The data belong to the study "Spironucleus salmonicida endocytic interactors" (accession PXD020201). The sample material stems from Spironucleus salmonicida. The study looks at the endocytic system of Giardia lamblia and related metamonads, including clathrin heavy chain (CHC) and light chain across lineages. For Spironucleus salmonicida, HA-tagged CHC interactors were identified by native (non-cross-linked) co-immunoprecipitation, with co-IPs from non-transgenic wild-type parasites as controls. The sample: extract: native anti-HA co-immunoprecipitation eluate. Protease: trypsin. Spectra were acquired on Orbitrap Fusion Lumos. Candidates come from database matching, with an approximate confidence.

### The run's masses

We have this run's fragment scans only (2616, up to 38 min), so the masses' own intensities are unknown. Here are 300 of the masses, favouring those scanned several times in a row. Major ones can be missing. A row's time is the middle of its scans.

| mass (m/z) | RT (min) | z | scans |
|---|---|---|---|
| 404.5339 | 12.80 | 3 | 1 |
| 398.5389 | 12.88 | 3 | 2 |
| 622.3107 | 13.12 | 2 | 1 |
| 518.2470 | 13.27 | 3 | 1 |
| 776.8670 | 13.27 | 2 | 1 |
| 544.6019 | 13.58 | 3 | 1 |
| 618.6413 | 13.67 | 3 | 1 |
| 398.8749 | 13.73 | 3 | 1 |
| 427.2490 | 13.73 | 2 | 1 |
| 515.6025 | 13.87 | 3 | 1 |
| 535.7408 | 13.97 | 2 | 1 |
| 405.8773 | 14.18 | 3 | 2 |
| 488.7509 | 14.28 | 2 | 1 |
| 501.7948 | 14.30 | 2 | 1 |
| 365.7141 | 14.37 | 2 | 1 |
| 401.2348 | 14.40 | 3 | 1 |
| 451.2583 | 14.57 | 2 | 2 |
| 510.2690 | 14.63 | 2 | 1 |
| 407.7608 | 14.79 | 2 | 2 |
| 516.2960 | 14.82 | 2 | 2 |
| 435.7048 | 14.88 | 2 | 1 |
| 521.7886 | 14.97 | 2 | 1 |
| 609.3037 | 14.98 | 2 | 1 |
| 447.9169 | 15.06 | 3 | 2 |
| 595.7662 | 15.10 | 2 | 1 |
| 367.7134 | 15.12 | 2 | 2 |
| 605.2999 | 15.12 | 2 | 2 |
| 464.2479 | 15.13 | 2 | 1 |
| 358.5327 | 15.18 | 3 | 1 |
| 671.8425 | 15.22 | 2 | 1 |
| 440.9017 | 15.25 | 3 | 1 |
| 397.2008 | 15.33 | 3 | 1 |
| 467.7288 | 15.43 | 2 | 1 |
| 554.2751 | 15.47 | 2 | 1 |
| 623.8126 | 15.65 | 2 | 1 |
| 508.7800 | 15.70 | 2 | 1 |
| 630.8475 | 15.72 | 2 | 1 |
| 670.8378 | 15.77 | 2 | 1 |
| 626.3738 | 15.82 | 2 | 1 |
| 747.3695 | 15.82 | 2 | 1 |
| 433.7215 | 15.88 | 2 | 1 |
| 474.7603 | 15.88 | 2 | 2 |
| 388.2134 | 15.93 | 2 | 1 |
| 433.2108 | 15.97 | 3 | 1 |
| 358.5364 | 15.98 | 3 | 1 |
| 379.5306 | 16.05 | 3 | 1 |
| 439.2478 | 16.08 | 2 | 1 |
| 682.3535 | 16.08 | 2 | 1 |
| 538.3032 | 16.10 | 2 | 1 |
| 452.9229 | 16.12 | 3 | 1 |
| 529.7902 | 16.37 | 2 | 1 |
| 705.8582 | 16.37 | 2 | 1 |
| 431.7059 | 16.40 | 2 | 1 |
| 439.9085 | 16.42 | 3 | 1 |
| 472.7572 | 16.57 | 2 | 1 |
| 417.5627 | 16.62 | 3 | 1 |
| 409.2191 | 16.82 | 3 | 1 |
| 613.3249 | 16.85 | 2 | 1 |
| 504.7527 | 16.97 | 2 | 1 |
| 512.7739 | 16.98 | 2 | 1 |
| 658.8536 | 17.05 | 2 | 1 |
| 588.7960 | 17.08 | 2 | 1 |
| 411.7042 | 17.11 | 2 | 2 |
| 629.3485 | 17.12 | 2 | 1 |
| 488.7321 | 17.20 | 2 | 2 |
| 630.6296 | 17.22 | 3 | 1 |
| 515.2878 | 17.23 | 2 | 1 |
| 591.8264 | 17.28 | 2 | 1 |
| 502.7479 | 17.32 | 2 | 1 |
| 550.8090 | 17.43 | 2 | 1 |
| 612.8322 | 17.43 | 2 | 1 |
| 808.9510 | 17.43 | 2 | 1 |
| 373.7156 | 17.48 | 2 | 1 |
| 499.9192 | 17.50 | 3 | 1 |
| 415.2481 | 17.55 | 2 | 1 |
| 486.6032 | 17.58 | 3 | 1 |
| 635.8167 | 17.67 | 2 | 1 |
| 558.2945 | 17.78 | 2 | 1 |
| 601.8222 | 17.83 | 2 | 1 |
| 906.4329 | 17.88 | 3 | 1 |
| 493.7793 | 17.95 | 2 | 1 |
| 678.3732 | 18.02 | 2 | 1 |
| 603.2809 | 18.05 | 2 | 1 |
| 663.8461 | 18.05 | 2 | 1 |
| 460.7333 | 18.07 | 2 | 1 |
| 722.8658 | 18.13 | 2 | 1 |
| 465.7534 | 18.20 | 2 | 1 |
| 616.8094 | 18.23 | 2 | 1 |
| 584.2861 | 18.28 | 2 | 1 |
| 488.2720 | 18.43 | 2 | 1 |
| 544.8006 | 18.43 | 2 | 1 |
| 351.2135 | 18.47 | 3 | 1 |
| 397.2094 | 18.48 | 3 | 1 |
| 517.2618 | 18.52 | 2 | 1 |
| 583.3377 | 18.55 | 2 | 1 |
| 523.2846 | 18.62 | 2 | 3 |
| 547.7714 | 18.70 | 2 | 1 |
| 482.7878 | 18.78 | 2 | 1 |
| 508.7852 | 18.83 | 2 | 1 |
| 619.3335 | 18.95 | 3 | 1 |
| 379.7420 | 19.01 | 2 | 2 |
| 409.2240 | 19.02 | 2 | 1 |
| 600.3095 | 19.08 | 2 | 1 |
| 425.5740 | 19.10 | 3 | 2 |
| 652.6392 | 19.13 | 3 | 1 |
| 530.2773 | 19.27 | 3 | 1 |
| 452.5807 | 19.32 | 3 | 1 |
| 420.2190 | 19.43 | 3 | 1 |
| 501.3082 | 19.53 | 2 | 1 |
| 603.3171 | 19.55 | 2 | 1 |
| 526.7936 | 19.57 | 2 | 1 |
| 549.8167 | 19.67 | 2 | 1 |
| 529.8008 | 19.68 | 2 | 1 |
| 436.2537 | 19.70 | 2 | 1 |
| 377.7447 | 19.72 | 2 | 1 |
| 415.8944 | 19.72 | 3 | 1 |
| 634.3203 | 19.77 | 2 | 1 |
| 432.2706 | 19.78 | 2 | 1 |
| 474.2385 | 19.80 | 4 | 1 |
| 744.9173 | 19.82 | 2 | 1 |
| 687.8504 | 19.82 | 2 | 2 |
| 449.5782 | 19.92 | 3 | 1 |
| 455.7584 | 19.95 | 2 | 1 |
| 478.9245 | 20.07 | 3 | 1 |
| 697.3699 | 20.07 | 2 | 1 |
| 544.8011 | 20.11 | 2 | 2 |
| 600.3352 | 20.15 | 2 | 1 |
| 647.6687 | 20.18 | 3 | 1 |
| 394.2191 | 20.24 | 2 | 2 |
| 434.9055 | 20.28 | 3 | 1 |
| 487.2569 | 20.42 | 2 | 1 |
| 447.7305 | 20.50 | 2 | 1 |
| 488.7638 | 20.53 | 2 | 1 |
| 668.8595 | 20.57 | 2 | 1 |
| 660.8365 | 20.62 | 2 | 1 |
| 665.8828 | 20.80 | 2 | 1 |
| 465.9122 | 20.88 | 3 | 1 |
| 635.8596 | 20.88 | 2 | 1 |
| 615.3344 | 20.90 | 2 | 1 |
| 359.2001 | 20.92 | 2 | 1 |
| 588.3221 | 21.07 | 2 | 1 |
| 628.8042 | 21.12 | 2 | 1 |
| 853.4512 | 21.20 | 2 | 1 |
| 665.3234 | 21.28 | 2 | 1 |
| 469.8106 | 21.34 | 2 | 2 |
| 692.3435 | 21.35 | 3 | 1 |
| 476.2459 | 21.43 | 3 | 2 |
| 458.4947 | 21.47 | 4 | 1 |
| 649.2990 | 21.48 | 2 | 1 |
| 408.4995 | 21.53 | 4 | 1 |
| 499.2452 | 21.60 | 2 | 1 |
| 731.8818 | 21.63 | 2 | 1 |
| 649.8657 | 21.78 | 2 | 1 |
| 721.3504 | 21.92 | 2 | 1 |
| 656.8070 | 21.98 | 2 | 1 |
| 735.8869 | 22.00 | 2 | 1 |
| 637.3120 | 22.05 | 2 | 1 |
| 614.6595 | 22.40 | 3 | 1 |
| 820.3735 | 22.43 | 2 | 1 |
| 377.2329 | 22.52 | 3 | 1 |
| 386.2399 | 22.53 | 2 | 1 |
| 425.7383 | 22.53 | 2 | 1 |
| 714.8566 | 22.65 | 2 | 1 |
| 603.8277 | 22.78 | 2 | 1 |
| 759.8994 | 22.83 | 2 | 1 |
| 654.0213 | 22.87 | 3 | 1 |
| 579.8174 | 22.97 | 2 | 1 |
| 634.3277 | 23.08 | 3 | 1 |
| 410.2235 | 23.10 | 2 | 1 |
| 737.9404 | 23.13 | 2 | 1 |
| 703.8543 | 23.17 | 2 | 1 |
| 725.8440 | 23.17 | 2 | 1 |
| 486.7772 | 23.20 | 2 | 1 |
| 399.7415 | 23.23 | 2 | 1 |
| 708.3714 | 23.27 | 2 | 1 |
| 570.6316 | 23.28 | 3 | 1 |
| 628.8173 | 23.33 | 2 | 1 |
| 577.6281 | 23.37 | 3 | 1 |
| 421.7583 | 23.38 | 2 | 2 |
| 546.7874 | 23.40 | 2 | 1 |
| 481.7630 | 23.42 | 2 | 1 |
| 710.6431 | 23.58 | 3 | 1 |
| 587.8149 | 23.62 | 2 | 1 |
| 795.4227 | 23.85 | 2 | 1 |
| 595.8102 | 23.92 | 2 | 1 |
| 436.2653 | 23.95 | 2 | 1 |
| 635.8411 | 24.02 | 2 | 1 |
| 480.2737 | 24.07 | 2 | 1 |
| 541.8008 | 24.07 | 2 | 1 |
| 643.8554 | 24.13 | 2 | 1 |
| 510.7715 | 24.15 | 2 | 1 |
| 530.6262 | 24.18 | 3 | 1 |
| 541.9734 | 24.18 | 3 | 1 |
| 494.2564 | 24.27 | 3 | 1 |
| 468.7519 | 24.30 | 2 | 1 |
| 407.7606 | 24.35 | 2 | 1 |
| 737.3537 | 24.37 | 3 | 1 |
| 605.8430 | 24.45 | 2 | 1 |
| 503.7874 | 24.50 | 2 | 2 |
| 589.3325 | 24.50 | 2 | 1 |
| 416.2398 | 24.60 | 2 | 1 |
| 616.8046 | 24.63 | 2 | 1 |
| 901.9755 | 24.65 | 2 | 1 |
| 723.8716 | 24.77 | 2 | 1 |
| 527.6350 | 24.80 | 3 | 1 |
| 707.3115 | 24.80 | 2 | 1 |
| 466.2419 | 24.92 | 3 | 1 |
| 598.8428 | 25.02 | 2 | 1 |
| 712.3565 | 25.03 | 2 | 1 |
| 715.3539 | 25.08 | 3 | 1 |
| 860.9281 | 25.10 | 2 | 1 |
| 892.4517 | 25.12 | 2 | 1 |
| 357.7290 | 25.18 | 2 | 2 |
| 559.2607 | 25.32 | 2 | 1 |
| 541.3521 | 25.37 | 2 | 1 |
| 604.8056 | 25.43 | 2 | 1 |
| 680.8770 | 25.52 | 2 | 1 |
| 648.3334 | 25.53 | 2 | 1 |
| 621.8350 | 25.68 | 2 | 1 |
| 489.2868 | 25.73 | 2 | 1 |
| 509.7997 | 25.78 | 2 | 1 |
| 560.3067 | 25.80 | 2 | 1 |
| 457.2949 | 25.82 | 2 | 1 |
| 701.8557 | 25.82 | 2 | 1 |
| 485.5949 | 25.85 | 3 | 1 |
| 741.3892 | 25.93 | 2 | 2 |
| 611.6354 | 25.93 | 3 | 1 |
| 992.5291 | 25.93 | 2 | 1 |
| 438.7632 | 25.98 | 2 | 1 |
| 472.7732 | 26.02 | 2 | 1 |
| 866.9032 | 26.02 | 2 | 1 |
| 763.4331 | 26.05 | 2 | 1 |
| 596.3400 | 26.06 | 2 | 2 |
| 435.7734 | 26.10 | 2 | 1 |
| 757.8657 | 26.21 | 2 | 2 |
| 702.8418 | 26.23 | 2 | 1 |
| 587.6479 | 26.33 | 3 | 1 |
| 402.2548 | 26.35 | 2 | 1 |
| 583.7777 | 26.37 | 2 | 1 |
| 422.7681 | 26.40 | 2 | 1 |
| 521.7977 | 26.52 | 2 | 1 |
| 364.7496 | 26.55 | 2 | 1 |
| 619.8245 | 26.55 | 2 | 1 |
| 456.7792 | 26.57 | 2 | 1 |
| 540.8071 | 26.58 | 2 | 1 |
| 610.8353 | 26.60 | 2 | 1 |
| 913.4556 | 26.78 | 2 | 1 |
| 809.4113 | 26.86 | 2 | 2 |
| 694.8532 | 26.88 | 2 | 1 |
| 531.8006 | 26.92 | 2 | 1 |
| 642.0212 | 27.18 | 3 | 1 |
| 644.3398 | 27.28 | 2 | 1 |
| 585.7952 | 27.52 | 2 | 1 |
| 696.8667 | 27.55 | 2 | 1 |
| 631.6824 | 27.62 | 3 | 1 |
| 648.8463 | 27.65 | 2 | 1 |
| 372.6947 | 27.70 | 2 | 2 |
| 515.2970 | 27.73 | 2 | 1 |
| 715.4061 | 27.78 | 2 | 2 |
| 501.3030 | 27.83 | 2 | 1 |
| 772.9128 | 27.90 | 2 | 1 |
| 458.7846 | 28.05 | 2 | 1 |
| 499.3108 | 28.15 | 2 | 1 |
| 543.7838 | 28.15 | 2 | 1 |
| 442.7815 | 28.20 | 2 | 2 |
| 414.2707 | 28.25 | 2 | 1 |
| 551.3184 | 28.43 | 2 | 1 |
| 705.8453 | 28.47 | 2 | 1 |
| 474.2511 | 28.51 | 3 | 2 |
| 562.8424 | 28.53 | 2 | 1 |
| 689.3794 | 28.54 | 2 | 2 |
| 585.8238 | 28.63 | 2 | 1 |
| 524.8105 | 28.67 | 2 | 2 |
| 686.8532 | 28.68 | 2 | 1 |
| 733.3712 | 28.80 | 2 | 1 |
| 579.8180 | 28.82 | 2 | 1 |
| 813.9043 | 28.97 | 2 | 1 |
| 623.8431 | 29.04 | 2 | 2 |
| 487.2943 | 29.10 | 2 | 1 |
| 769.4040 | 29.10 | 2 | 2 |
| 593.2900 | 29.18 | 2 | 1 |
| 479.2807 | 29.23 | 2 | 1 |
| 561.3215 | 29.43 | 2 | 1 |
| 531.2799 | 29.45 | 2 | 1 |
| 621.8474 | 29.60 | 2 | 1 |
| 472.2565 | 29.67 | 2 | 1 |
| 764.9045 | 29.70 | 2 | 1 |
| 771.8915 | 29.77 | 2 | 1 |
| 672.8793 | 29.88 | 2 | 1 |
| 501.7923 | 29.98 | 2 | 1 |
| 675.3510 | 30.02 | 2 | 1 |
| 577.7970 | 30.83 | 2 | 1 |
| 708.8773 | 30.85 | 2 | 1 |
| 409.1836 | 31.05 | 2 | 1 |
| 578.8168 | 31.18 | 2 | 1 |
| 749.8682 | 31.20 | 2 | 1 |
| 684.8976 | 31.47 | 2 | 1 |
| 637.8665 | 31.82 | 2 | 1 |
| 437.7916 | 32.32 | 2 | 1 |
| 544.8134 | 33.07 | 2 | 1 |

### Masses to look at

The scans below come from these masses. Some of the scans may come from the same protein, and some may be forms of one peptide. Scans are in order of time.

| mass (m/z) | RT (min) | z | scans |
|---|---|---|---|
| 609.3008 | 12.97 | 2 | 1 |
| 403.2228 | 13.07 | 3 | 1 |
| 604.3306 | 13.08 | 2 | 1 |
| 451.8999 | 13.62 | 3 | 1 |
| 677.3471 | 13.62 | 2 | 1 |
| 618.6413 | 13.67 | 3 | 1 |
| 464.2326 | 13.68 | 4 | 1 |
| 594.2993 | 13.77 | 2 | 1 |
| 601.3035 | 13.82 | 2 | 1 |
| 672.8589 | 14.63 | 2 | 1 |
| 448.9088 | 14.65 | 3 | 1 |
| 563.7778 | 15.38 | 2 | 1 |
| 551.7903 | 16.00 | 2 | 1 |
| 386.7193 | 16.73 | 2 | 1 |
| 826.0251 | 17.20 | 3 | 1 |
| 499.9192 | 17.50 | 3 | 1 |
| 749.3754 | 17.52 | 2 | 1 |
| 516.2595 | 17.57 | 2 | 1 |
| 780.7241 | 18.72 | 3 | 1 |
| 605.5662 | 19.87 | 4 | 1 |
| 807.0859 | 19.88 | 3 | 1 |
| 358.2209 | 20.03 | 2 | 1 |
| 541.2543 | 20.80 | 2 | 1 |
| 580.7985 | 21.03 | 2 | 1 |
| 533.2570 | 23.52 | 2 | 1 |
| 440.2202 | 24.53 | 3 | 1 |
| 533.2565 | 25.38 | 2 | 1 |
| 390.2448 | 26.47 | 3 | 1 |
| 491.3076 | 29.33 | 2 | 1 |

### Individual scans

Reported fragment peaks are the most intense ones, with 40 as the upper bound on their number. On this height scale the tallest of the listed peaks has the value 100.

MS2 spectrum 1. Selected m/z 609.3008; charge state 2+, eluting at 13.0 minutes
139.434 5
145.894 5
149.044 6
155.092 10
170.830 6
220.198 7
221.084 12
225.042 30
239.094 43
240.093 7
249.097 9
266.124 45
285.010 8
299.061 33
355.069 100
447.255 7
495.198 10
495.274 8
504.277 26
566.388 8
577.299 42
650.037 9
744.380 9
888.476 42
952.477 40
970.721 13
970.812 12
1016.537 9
Putative peptide: HQTTM(ox)VGTQAK (fairly confident, 90%)
Fragment matches: b2-NH3 at 249.097, b2 at 266.124, y4 at 447.255, y5 at 504.277, p-CH4SO^2 at 577.299, y9-CH4SO at 888.476, y9 at 952.477, y10-CH4SO at 1016.537

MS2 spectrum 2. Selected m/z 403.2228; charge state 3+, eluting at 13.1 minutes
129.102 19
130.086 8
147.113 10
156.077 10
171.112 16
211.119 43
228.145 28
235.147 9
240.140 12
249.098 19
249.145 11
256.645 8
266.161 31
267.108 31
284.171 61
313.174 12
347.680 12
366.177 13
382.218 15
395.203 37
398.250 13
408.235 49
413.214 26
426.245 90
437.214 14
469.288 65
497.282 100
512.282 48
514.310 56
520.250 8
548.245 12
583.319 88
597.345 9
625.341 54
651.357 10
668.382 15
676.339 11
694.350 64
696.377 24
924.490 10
Putative peptide: ARPTAQAVEHK (confident, 99%)
Fragment matches: y1-H2O at 129.102, y1-NH3 at 130.086, y1 at 147.113, internal-AV at 171.112, b2-NH3 at 211.119, b2 at 228.145, b5-H2O^2 at 240.140, internal-EH-H2O at 249.098, b5^2 at 249.145, y4^2 at 256.645, y2-H2O at 266.161, internal-EH at 267.108, y2 at 284.171, b6^2 at 313.174, y6-NH3^2 at 347.680, internal-VEH at 366.177, y3-H2O at 395.203, a4 at 398.250, b4-H2O at 408.235, y3 at 413.214, b4 at 426.245, internal-AVEH at 437.214, a5 at 469.288, b5 at 497.282, y4 at 512.282, y5 at 583.319, a6 at 597.345, b6 at 625.341, a7 at 668.382, y6-NH3 at 694.350, b7 at 696.377, b9 at 924.490

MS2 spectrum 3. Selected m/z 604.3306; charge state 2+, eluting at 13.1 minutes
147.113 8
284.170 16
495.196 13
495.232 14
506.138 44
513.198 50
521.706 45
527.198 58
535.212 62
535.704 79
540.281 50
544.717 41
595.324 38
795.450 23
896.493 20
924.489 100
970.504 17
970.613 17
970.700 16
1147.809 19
The same neutral mass as scan 2, in a different charge state and at about the same time. The peaks in common include scan 2's b9, y1 and y2.
Putative peptide: ARPTAQAVEHK (fairly confident, 90%)
Fragment matches: y1 at 147.113, y2 at 284.170, p-H2O^2 at 595.324, b8 at 795.450, a9 at 896.493, b9 at 924.489

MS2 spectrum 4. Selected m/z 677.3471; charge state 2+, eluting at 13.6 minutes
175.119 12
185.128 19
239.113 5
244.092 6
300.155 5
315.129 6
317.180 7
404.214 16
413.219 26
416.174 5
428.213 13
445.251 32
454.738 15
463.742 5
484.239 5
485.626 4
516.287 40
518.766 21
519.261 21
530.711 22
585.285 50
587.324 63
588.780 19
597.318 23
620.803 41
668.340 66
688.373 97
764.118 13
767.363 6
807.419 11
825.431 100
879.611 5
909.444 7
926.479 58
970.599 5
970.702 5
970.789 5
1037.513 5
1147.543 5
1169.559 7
Putative peptide: IADQTHTAAGAAAR (confident, 99%)
Fragment matches: y1 at 175.119, b2 at 185.128, internal-TH at 239.113, internal-DQ at 244.092, b3 at 300.155, internal-ADQ at 315.129, y9-H2O^2 at 404.214, y9^2 at 413.219, internal-ADQT at 416.174, b4 at 428.213, y5 at 445.251, y10-H2O^2 at 454.738, y10^2 at 463.742, y6 at 516.287, y11-H2O^2 at 518.766, y12^2 at 585.285, y7 at 587.324, y13^2 at 620.803, p-H2O^2 at 668.340, y8 at 688.373, b7 at 767.363, y9-H2O at 807.419, y9 at 825.431, b9 at 909.444, y10 at 926.479, y12 at 1169.559

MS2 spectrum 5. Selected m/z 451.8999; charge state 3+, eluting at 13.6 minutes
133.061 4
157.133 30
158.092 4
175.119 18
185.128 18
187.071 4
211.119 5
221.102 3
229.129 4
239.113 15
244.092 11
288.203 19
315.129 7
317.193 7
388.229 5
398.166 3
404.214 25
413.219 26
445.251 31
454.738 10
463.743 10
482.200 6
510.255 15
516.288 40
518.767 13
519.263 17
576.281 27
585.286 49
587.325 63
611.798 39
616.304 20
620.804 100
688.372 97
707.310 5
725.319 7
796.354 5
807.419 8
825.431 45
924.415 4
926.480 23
Same neutral mass as scan 4, at another charge and at about the same time. The peaks in common include scan 4's y7, y8, y9, y9^2, y10, y10^2, y12^2 and y13^2.
Putative peptide: IADQTHTAAGAAAR (confident, 99%)
Fragment matches: a2 at 157.133, y1-NH3 at 158.092, y1 at 175.119, b2 at 185.128, internal-AD at 187.071, internal-TH-CO at 211.119, internal-TH-H2O at 221.102, y2-NH3 at 229.129, internal-TH at 239.113, internal-DQ at 244.092, internal-ADQ at 315.129, y3 at 317.193, y4 at 388.229, y9-H2O^2 at 404.214, y9^2 at 413.219, y5 at 445.251, y10-H2O^2 at 454.738, y10^2 at 463.743, internal-DQTH at 482.200, y6 at 516.288, y11-H2O^2 at 518.767, y12-H2O^2 at 576.281, y12^2 at 585.286, y7 at 587.325, y13-H2O^2 at 611.798, y13^2 at 620.804, y8 at 688.372, y9-H2O at 807.419, y9 at 825.431, y10 at 926.480

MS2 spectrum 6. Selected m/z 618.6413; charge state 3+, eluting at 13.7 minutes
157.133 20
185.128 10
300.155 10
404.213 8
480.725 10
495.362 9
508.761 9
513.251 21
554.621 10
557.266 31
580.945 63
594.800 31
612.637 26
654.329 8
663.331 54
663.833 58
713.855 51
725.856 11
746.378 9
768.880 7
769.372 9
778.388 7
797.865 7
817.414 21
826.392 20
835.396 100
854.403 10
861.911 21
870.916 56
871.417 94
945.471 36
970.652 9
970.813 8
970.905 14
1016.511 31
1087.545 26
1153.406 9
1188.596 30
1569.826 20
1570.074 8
Relative to scan 4, this peptide measures about 500.22 Da heavier. Recurring here: that scan's b2 and b3. Shifted by that mass, divided by the ion's charge: scan 4's y5 to 945.471 (y9 here), y6 to 1016.511 (y10 here), y7 to 1087.545 (y11 here), y8 to 1188.596 (y12 here), y9^2 to 663.331 (y13^2 here).
Putative peptide: IADQTHTAAGAAARDQEK (confident, 99%)
Fragment matches: a2 at 157.133, b2 at 185.128, b3 at 300.155, y3 at 404.213, y10^2 at 508.761, y16^3 at 557.266, y17^3 at 580.945, y12^2 at 594.800, p-H2O^3 at 612.637, y13-H2O^2 at 654.329, y13^2 at 663.331, y13^2+i at 663.833, y14^2 at 713.855, b15^2 at 725.856, y6 at 746.378, y15-H2O^2 at 768.880, y15-NH3^2 at 769.372, y7 at 817.414, y16-H2O^2 at 826.392, y16^2 at 835.396, b17^2 at 854.403, y17-H2O^2 at 861.911, y17^2 at 870.916, y17^2+i at 871.417, y9 at 945.471, y10 at 1016.511, y11 at 1087.545, y12 at 1188.596

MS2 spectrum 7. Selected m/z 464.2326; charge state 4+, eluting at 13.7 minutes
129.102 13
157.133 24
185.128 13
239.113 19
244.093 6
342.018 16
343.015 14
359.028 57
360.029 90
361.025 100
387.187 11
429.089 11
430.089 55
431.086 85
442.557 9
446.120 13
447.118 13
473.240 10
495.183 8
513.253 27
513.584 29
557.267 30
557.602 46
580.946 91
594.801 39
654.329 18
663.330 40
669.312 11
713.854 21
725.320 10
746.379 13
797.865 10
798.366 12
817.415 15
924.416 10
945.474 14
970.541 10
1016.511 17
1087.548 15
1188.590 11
Same neutral mass as scan 6, in a different charge state and at about the same time. The peaks in common include that scan's y10, y11, y12, y12^2, y13^2, y14^2, y16^3 and y17^3.
Putative peptide: IADQTHTAAGAAARDQEK (confident, 99%)
Fragment matches: y1-H2O at 129.102, a2 at 157.133, b2 at 185.128, y3-NH3 at 387.187, y13^3 at 442.557, y9^2 at 473.240, y16^3 at 557.267, y16^3+i at 557.602, y17^3 at 580.946, y12^2 at 594.801, y13-H2O^2 at 654.329, y13^2 at 663.330, y14^2 at 713.854, y6 at 746.379, y7 at 817.415, y9 at 945.474, y10 at 1016.511, y11 at 1087.548, y12 at 1188.590

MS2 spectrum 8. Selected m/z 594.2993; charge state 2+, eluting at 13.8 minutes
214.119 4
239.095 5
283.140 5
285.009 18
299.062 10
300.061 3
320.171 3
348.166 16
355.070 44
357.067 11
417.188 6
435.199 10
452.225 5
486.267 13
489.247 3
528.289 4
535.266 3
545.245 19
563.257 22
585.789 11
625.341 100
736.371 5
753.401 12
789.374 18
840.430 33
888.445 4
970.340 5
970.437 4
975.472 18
Putative peptide: (pyro)-QVHSQPPQQR (confident, 99%)
Fragment matches: a3 at 320.171, b3 at 348.166, b4-H2O at 417.188, b4 at 435.199, internal-VHSQ at 452.225, y8^2 at 489.247, y4 at 528.289, b5-H2O at 545.245, b5 at 563.257, p-NH3^2 at 585.789, y5 at 625.341, y6-NH3 at 736.371, y6 at 753.401, y7 at 840.430
Likely co-fragmented peptide: VNSVDTSPNQK/2 at m/z 594.80, with b2 at 214.119, y4 at 486.267, y7 at 789.374, y8 at 888.445, y9 at 975.472

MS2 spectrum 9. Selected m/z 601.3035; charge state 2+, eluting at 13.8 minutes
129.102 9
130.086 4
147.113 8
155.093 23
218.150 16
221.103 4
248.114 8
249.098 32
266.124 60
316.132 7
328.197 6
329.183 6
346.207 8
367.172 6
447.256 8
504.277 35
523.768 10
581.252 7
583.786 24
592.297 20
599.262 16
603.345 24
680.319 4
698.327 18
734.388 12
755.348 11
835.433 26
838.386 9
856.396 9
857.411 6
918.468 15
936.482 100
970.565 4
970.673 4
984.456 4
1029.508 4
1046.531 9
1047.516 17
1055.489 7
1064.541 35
Compared with scan 1, the neutral mass is about 15.99 Da lighter. The peaks in common include scan 1's b2, y4 and y5. Moved by the same mass: that scan's y9 to 936.482.
Putative peptide: HQTTMVGTQAK (confident, 99%)
Fragment matches: y1-H2O at 129.102, y1-NH3 at 130.086, y1 at 147.113, y2 at 218.150, b2-H2O at 248.114, b2-NH3 at 249.098, b2 at 266.124, y3-H2O at 328.197, y3-NH3 at 329.183, y3 at 346.207, b3 at 367.172, y4 at 447.256, y5 at 504.277, y10-H2O^2 at 523.768, b5-H2O at 581.252, p-H2O^2 at 592.297, b5 at 599.262, y6 at 603.345, b6-H2O at 680.319, b6 at 698.327, y7 at 734.388, b7 at 755.348, y8 at 835.433, b8-H2O at 838.386, b8 at 856.396, y9-H2O at 918.468, y9 at 936.482, b9 at 984.456, y10-H2O at 1046.531, y10-NH3 at 1047.516, b10 at 1055.489, y10 at 1064.541

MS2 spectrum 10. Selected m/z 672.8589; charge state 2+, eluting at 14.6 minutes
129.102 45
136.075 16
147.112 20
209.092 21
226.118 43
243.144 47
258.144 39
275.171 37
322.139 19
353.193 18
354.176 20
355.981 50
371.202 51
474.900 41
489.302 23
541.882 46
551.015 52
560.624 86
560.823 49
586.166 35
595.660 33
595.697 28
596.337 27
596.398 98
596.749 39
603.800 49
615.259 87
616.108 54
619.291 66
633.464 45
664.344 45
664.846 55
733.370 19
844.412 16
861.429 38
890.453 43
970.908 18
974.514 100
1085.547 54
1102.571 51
Putative peptide: NKQLQEDTIQK (confident, 99%)
Fragment matches: y1-H2O at 129.102, y1 at 147.112, b2-NH3 at 226.118, b2 at 243.144, y2-NH3 at 258.144, y2 at 275.171, b3-H2O at 353.193, b3-NH3 at 354.176, b3 at 371.202, y4 at 489.302, p-NH3^2 at 664.344, p-NH3^2+i at 664.846, y6 at 733.370, y7 at 861.429, y8 at 974.514, y9-NH3 at 1085.547, y9 at 1102.571

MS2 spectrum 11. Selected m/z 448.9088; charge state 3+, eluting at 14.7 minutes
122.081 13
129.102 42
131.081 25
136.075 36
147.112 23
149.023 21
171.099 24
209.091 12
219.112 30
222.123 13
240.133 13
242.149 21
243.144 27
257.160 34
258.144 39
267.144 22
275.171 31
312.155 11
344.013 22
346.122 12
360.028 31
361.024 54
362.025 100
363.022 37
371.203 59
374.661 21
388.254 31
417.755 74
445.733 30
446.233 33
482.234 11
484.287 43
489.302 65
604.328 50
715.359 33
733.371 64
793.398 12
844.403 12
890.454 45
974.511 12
The same neutral mass as scan 10, in a different charge state and at about the same time. The peaks in common include scan 10's b2, b3, y1, y2, y4, y6 and y8.
Putative peptide: NKQLQEDTIQK (confident, 99%)
Fragment matches: y1-H2O at 129.102, y1 at 147.112, b2 at 243.144, y2-H2O at 257.160, y2-NH3 at 258.144, y2 at 275.171, internal-EDT at 346.122, b3 at 371.203, y3 at 388.254, b4 at 484.287, y4 at 489.302, y5 at 604.328, y6-H2O at 715.359, y6 at 733.371, y7-NH3 at 844.403, y8 at 974.511

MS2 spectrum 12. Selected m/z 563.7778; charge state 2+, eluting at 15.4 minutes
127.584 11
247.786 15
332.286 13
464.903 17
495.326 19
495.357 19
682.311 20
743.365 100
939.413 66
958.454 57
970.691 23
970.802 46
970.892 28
Putative peptide: APSQPNDLER (tentative, 60%)
Fragment matches: y6 at 743.365, y8 at 958.454

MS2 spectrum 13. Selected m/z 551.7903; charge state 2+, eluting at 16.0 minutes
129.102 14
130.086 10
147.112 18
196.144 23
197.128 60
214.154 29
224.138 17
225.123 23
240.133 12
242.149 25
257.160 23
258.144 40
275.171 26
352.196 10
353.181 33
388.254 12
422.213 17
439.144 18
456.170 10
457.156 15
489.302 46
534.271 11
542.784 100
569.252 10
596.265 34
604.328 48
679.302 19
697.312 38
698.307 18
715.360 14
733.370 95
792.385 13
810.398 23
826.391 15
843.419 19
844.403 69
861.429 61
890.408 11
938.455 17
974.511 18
Against scan 10, this peptide measures about 242.14 Da lighter. The peaks in common include that scan's y1, y2, y4, y6, y7 and y8.
Putative peptide: QLQEDTIQK (confident, 99%)
Fragment matches: y1-H2O at 129.102, y1-NH3 at 130.086, y1 at 147.112, a2 at 214.154, b2-H2O at 224.138, b2-NH3 at 225.123, b2 at 242.149, y2-H2O at 257.160, y2-NH3 at 258.144, y2 at 275.171, b3-H2O at 352.196, b3-NH3 at 353.181, y3 at 388.254, y7-H2O^2 at 422.213, y4 at 489.302, p-H2O^2 at 542.784, b5-H2O at 596.265, y5 at 604.328, b6-H2O at 697.312, y6-H2O at 715.360, y6 at 733.370, b7-H2O at 810.398, y7-H2O at 843.419, y7-NH3 at 844.403, y7 at 861.429, b8-H2O at 938.455, y8 at 974.511

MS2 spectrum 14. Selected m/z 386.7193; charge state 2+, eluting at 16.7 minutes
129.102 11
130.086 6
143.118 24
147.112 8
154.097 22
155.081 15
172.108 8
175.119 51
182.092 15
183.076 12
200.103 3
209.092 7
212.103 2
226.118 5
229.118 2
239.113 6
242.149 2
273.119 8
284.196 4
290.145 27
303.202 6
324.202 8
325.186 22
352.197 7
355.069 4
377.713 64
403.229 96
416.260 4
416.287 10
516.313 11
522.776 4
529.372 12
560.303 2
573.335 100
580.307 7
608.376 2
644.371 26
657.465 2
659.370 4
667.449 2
Putative peptide: QAGIIDR (confident, 99%)
Fragment matches: a2 at 172.108, y1 at 175.119, b2-H2O at 182.092, b2-NH3 at 183.076, b2 at 200.103, internal-ID at 229.118, b3-H2O at 239.113, internal-AGI at 242.149, y2-NH3 at 273.119, internal-GII at 284.196, y2 at 290.145, b4-H2O at 352.197, p-H2O^2 at 377.713, y3 at 403.229, y4 at 516.313, y5 at 573.335, b6-H2O at 580.307, y6 at 644.371

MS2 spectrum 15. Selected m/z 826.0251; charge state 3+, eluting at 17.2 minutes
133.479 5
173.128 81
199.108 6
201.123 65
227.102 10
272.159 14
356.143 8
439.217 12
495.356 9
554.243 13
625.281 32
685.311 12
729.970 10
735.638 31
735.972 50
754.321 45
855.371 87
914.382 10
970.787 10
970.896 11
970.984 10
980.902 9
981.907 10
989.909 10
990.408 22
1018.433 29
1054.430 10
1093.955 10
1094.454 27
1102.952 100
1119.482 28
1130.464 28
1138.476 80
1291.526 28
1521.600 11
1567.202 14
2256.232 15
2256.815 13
Putative peptide: TVAPEESNKNDGDTYTEADYEK (confident, 99%)
Fragment matches: a2 at 173.128, internal-PE-CO at 199.108, b2 at 201.123, internal-PE at 227.102, b3 at 272.159, internal-PEE at 356.143, y3 at 439.217, y4 at 554.243, y5 at 625.281, internal-PEESNK at 685.311, y19^3 at 735.638, y19^3+i at 735.972, y6 at 754.321, y7 at 855.371, y17-H2O^2 at 980.902, y17^2 at 989.909, y17^2+i at 990.408, y8 at 1018.433, y18^2 at 1054.430, y19-H2O^2 at 1093.955, y19^2 at 1102.952, y9 at 1119.482, y20^2 at 1138.476, y11 at 1291.526

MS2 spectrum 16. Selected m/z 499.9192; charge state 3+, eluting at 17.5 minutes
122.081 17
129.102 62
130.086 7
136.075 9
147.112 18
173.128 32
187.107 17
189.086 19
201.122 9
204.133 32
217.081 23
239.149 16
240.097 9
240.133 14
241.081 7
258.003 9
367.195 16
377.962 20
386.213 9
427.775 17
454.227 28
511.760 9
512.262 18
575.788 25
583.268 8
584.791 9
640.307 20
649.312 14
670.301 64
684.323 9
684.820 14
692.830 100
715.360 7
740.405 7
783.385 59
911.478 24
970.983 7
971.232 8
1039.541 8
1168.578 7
Putative peptide: LSEEQKLSESYGK (confident, 99%)
Fragment matches: y1-H2O at 129.102, y1-NH3 at 130.086, immonium Y at 136.075, y1 at 147.112, a2 at 173.128, y2-NH3 at 187.107, internal-SE-CO at 189.086, b2 at 201.122, y2 at 204.133, internal-SE at 217.081, y3 at 367.195, y4 at 454.227, y9-NH3^2 at 511.760, y10-H2O^2 at 575.788, y5 at 583.268, y10^2 at 584.791, y11-H2O^2 at 640.307, y11^2 at 649.312, y6 at 670.301, y12^2 at 692.830, b6 at 715.360, y7 at 783.385, y8 at 911.478, y9 at 1039.541, y10 at 1168.578

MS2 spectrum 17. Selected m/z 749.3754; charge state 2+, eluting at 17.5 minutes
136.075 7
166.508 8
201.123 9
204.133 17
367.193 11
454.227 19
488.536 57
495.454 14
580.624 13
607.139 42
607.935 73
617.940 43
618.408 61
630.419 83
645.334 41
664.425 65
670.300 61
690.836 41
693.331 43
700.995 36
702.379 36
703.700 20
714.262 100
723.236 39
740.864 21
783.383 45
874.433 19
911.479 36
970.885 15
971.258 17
The same neutral mass as scan 16, in a different charge state and at about the same time. Recurring here: that scan's b2, y2, y3, y4, y6, y7 and y8.
Putative peptide: LSEEQKLSESYGK (confident, 99%)
Fragment matches: immonium Y at 136.075, b2 at 201.123, y2 at 204.133, y3 at 367.193, y4 at 454.227, y6 at 670.300, p-NH3^2 at 740.864, y7 at 783.383, y8 at 911.479

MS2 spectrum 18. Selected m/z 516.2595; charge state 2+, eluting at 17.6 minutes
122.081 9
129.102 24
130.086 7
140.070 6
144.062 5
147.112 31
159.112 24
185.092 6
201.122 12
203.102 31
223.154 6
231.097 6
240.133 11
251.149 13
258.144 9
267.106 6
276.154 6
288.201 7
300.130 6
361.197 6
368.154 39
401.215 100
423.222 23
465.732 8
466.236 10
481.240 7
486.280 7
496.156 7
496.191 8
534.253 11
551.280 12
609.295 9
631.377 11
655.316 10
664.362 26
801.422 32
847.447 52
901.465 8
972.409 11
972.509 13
Putative peptide: TEHLQFEK (confident, 99%)
Fragment matches: y1-H2O at 129.102, y1-NH3 at 130.086, y1 at 147.112, a2 at 203.102, internal-HL-CO at 223.154, b2 at 231.097, internal-HL at 251.149, y2-H2O at 258.144, internal-EH at 267.106, y2 at 276.154, b3 at 368.154, y6^2 at 401.215, y3 at 423.222, y7^2 at 465.732, b4 at 481.240, y4-NH3 at 534.253, y4 at 551.280, b5 at 609.295, y5 at 664.362, y6 at 801.422

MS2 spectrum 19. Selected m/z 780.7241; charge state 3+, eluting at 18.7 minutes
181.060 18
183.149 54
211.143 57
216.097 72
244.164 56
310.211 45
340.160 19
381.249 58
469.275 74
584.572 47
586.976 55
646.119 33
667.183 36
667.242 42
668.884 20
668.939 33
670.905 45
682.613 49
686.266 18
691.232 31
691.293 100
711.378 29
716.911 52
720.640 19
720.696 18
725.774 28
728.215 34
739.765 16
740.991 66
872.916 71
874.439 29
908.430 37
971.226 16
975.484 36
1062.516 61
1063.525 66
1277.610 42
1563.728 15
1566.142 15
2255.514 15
Putative peptide: SQPIVAPNQQSQSTYNQPQPK (confident, 99%)
Fragment matches: b2 at 216.097, y2 at 244.164, internal-PIV at 310.211, internal-PNQ at 340.160, internal-PIVA at 381.249, y4 at 469.275, y6 at 711.378, y15^2 at 872.916, y7 at 874.439, y16^2 at 908.430, y8 at 975.484, y9 at 1062.516, y9+i at 1063.525, y11 at 1277.610

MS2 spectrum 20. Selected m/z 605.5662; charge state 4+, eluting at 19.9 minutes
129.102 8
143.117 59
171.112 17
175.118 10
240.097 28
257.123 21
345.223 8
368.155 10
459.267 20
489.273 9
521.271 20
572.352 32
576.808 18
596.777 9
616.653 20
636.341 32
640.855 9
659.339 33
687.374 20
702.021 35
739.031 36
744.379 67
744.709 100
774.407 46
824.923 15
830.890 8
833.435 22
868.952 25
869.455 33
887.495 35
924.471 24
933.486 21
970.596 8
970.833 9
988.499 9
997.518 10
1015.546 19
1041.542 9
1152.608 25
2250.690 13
Putative peptide: AVQQQQAEQQKHQLSDLNGLR (confident, 99%)
Fragment matches: a2 at 143.117, b2 at 171.112, y1 at 175.118, internal-QQ at 257.123, y3 at 345.223, y4 at 459.267, y5 at 572.352, y10^2 at 576.808, y11^2 at 640.855, y6 at 687.374, y7 at 774.407, y14-NH3^2 at 824.923, y14^2 at 833.435, y15^2 at 868.952, y15^2+i at 869.455, y8 at 887.495, y17-NH3^2 at 988.499, y9 at 1015.546, y10 at 1152.608

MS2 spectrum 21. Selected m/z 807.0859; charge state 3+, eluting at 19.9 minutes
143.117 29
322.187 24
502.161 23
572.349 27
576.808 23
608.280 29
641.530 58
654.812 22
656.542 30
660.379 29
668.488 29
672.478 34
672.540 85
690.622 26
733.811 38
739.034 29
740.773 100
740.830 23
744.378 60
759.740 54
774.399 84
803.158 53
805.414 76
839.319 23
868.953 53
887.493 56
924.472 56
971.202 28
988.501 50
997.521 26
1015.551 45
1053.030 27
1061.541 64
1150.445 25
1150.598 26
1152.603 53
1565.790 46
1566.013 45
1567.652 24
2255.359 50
The same neutral mass as scan 20, in a different charge state and at about the same time. Shared peaks include scan 20's y5, y8, y9, y10, y10^2 and y15^2.
Putative peptide: AVQQQQAEQQKHQLSDLNGLR (fairly confident, 90%)
Fragment matches: a2 at 143.117, y5 at 572.349, y10^2 at 576.808, y15^2 at 868.953, y8 at 887.493, y16-NH3^2 at 924.472, y17-NH3^2 at 988.501, y9 at 1015.551, y10 at 1152.603

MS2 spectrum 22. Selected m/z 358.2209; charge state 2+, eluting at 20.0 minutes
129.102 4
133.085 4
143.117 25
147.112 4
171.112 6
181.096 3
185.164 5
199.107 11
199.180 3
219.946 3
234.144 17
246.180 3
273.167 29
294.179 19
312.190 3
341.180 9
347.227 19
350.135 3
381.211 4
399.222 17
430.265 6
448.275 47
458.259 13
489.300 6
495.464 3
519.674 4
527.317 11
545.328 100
Putative peptide: GLPTISK (fairly confident, 90%)
Fragment matches: y1-H2O at 129.102, a2 at 143.117, y1 at 147.112, b2 at 171.112, internal-PT-H2O at 181.096, internal-PT at 199.107, y2 at 234.144, y5^2 at 273.167, internal-LPT-H2O at 294.179, internal-LPT at 312.190, y3 at 347.227, internal-PTIS at 399.222, y4-H2O at 430.265, y4 at 448.275, y5-H2O at 527.317, y5 at 545.328

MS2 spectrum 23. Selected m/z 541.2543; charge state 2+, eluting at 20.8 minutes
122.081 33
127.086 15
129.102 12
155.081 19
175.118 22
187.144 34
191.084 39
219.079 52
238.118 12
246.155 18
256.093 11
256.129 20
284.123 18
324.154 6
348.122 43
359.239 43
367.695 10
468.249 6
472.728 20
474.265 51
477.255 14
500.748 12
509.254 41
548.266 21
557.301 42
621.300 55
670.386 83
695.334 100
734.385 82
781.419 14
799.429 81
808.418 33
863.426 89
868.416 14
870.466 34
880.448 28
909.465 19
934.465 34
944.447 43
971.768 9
Putative peptide: M(ox)AELM(ox)DLAR (confident, 99%)
Fragment matches: b2-CH4SO at 155.081, y1 at 175.118, a2 at 191.084, b2 at 219.079, y2 at 246.155, b3-CH4SO at 284.123, b3 at 348.122, y3 at 359.239, y6^2 at 367.695, y4 at 474.265, p-CH4SO^2 at 509.254, y5-CH4SO at 557.301, y5 at 621.300, y6-CH4SO at 670.386, y6 at 734.385, y7-CH4SO at 799.429, y7 at 863.426, y8-CH4SO at 870.466, y8 at 934.465

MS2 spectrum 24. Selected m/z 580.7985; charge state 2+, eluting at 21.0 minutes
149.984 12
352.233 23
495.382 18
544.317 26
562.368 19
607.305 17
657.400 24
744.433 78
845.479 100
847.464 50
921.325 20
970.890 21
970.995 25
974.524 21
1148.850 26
Putative peptide: DAETSIQQLR (confident, 99%)
Fragment matches: y4 at 544.317, y5 at 657.400, y6 at 744.433, y7 at 845.479, y8 at 974.524

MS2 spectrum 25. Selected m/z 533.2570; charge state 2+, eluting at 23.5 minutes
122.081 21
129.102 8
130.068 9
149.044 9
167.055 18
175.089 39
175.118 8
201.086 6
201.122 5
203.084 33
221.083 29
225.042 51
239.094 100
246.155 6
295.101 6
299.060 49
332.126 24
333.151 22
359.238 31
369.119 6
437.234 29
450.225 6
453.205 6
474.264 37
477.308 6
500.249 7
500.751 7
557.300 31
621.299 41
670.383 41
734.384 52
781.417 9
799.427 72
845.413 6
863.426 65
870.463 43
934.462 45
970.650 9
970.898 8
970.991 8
Against scan 23, this peptide measures about 15.99 Da lighter. Shared peaks include that scan's y1, y2, y3, y4, y5, y6, y7 and y8. Shifted by that mass: scan 23's b2 to 203.084, b3 to 332.126.
Putative peptide: MAELM(ox)DLAR (confident, 99%)
Fragment matches: a2 at 175.089, y1 at 175.118, b2 at 203.084, y2 at 246.155, b3 at 332.126, y3 at 359.238, y4 at 474.264, y5-CH4SO at 557.300, y5 at 621.299, y6-CH4SO at 670.383, y6 at 734.384, y7-CH4SO at 799.427, y7-H2O at 845.413, y7 at 863.426, y8-CH4SO at 870.463, y8 at 934.462

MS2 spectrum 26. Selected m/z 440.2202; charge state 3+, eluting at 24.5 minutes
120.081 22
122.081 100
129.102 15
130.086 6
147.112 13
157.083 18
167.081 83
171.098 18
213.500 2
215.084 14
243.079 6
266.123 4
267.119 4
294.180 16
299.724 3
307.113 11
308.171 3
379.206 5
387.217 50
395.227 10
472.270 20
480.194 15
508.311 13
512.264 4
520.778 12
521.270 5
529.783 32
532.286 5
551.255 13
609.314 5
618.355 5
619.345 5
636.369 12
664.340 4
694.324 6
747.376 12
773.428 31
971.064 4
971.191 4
Putative peptide: EMDGIHQLTFK (confident, 99%)
Fragment matches: immonium F at 120.081, y1-H2O at 129.102, y1-NH3 at 130.086, y1 at 147.112, b2-H2O at 243.079, internal-HQ at 266.123, y2 at 294.180, internal-GIH at 308.171, internal-IHQ at 379.206, y6^2 at 387.217, y3 at 395.227, y8^2 at 472.270, y4 at 508.311, y9-H2O^2 at 520.778, y9-NH3^2 at 521.270, y9^2 at 529.783, y5-H2O at 618.355, y5-NH3 at 619.345, y5 at 636.369, y6 at 773.428

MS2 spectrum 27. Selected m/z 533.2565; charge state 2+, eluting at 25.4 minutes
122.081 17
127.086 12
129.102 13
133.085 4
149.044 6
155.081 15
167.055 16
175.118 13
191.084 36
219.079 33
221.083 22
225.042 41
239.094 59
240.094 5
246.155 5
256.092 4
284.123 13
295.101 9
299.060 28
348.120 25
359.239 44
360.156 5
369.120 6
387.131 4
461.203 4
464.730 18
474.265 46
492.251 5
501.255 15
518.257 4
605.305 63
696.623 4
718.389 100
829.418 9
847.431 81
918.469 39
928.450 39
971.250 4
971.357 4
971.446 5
The same precursor as scan 25, but 2 min later. A modification may sit on another residue here, which would move the fragments between the two sites. Shared peaks include scan 25's y1, y2, y3 and y4.
Putative peptide: M(ox)AELMDLAR (confident, 99%)
Fragment matches: b2-CH4SO at 155.081, y1 at 175.118, a2 at 191.084, b2 at 219.079, y2 at 246.155, b3-CH4SO at 284.123, b3 at 348.120, y3 at 359.239, internal-LMD at 360.156, b4 at 461.203, y4 at 474.265, p-CH4SO^2 at 501.255, y5 at 605.305, y6 at 718.389, y7-H2O at 829.418, y7 at 847.431, y8 at 918.469

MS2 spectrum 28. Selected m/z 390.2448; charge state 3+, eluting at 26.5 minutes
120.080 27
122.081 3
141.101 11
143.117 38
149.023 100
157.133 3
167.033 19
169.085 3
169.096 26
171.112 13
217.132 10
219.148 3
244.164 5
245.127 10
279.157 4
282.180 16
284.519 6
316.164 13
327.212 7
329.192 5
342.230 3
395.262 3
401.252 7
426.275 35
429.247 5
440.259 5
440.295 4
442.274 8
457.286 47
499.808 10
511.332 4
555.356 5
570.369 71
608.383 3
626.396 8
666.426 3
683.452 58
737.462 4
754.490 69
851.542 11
Putative peptide: AVFPAIIGRPK (confident, 99%)
Fragment matches: immonium F at 120.080, internal-PA-CO at 141.101, a2 at 143.117, internal-PA at 169.096, b2 at 171.112, internal-FP-CO at 217.132, y2 at 244.164, internal-FP at 245.127, internal-PAI at 282.180, y8^3 at 284.519, internal-FPA at 316.164, internal-IGR at 327.212, y6^2 at 342.230, internal-PAII at 395.262, y8^2 at 426.275, internal-FPAI at 429.247, y4-NH3 at 440.259, internal-IIGR at 440.295, y4 at 457.286, y9^2 at 499.808, y5 at 570.369, internal-PAIIGR at 608.383, y6-NH3 at 666.426, y6 at 683.452, y7-NH3 at 737.462, y7 at 754.490, y8 at 851.542

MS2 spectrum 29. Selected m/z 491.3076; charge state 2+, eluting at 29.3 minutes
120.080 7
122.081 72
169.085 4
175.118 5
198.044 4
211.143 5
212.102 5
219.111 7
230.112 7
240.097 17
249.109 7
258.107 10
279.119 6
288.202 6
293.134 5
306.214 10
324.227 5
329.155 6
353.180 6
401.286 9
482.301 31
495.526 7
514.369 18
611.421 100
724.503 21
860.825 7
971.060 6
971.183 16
Putative peptide: QEIPLILR (confident, 99%)
Fragment matches: y1 at 175.118, internal-IP at 211.143, a2 at 230.112, b2-H2O at 240.097, b2 at 258.107, y2 at 288.202, y5^2 at 306.214, internal-IPL at 324.227, b3-H2O at 353.180, y3 at 401.286, p-H2O^2 at 482.301, y4 at 514.369, y5 at 611.421, y6 at 724.503

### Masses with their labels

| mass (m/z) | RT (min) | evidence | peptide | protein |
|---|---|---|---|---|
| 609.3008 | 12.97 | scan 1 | HQTTM(ox)VGTQAK | Actin (V6LIA4) |
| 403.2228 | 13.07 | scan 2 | ARPTAQAVEHK | Flagellar outer dynein arm-docking complex protein (V6LAU6) |
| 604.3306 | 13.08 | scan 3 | ARPTAQAVEHK | Flagellar outer dynein arm-docking complex protein (V6LAU6) |
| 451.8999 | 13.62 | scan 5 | IADQTHTAAGAAAR | Flagellar outer dynein arm-docking complex protein (V6LAU6) |
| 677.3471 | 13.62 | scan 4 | IADQTHTAAGAAAR | Flagellar outer dynein arm-docking complex protein (V6LAU6) |
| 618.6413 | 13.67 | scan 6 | IADQTHTAAGAAARDQEK | Flagellar outer dynein arm-docking complex protein (V6LAU6) |
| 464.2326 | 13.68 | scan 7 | IADQTHTAAGAAARDQEK | Flagellar outer dynein arm-docking complex protein (V6LAU6) |
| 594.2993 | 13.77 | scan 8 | (pyro)-QVHSQPPQQR | Kinesin-like protein (V6LJH3) |
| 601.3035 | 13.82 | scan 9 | HQTTMVGTQAK | Actin (V6LIA4) |
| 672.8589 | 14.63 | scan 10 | NKQLQEDTIQK | Flagellar outer dynein arm-docking complex protein (V6LAU6) |
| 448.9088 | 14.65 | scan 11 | NKQLQEDTIQK | Flagellar outer dynein arm-docking complex protein (V6LAU6) |
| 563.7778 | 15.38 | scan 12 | APSQPNDLER (uncertain) | Kinesin-like protein (V6LJH3), if the peptide is right |
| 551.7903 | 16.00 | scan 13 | QLQEDTIQK | Flagellar outer dynein arm-docking complex protein (V6LAU6) |
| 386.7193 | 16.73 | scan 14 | QAGIIDR | Flagellar outer dynein arm-docking complex protein (V6LAU6) |
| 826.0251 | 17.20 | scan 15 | TVAPEESNKNDGDTYTEADYEK | Flagellar outer dynein arm-docking complex protein (V6LAU6) |
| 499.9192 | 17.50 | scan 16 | LSEEQKLSESYGK | Kinesin-like protein (V6LJH3) |
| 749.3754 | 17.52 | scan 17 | LSEEQKLSESYGK | Kinesin-like protein (V6LJH3) |
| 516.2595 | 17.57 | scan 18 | TEHLQFEK | Flagellar outer dynein arm-docking complex protein (V6LAU6) |
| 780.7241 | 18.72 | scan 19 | SQPIVAPNQQSQSTYNQPQPK | Kinesin-like protein (V6LJH3) |
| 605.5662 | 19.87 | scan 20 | AVQQQQAEQQKHQLSDLNGLR | Flagellar outer dynein arm-docking complex protein (V6LAU6) |
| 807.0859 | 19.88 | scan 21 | AVQQQQAEQQKHQLSDLNGLR | Flagellar outer dynein arm-docking complex protein (V6LAU6) |
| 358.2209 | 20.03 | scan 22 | GLPTISK | Kinesin-like protein (V6LJH3) |
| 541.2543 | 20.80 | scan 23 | M(ox)AELM(ox)DLAR | Flagellar outer dynein arm-docking complex protein (V6LAU6) |
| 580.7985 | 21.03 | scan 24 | DAETSIQQLR | Flagellar outer dynein arm-docking complex protein (V6LAU6) |
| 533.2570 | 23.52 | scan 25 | MAELM(ox)DLAR | Flagellar outer dynein arm-docking complex protein (V6LAU6) |
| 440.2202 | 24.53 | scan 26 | EMDGIHQLTFK | Actin (V6LIA4) |
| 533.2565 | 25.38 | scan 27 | M(ox)AELMDLAR | Flagellar outer dynein arm-docking complex protein (V6LAU6) |
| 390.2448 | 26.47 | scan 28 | AVFPAIIGRPK | Actin (V6LIA4) |
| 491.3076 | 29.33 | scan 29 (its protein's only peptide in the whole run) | QEIPLILR | Uncharacterized protein (V6LRS3) (rests on one peptide) |

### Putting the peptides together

- Scans 1, 9, 26 and 28: 3 peptides of Actin (SS50377_15845, V6LIA4). These scans cover residues 30-51 and 271-281 of its 376 residues.
- Scans 2, 3, 4, 5, 6, 7, 10, 11, 13, 14, 15, 18, 20, 21, 23, 24, 25 and 27: 11 peptides of Flagellar outer dynein arm-docking complex protein (SS50377_19062, V6LAU6). These scans cover residues 35-41, 53-70, 102-111, 120-130, 164-171, 187-195, 241-283 and 462-472 of its 506 residues.
- Scans 8, 16, 17, 19 and 22: 4 peptides of Kinesin-like protein (SS50377_15360, V6LJH3). These scans cover residues 59-89, 121-127 and 636-648 of its 648 residues. Scan 12 may belong here too.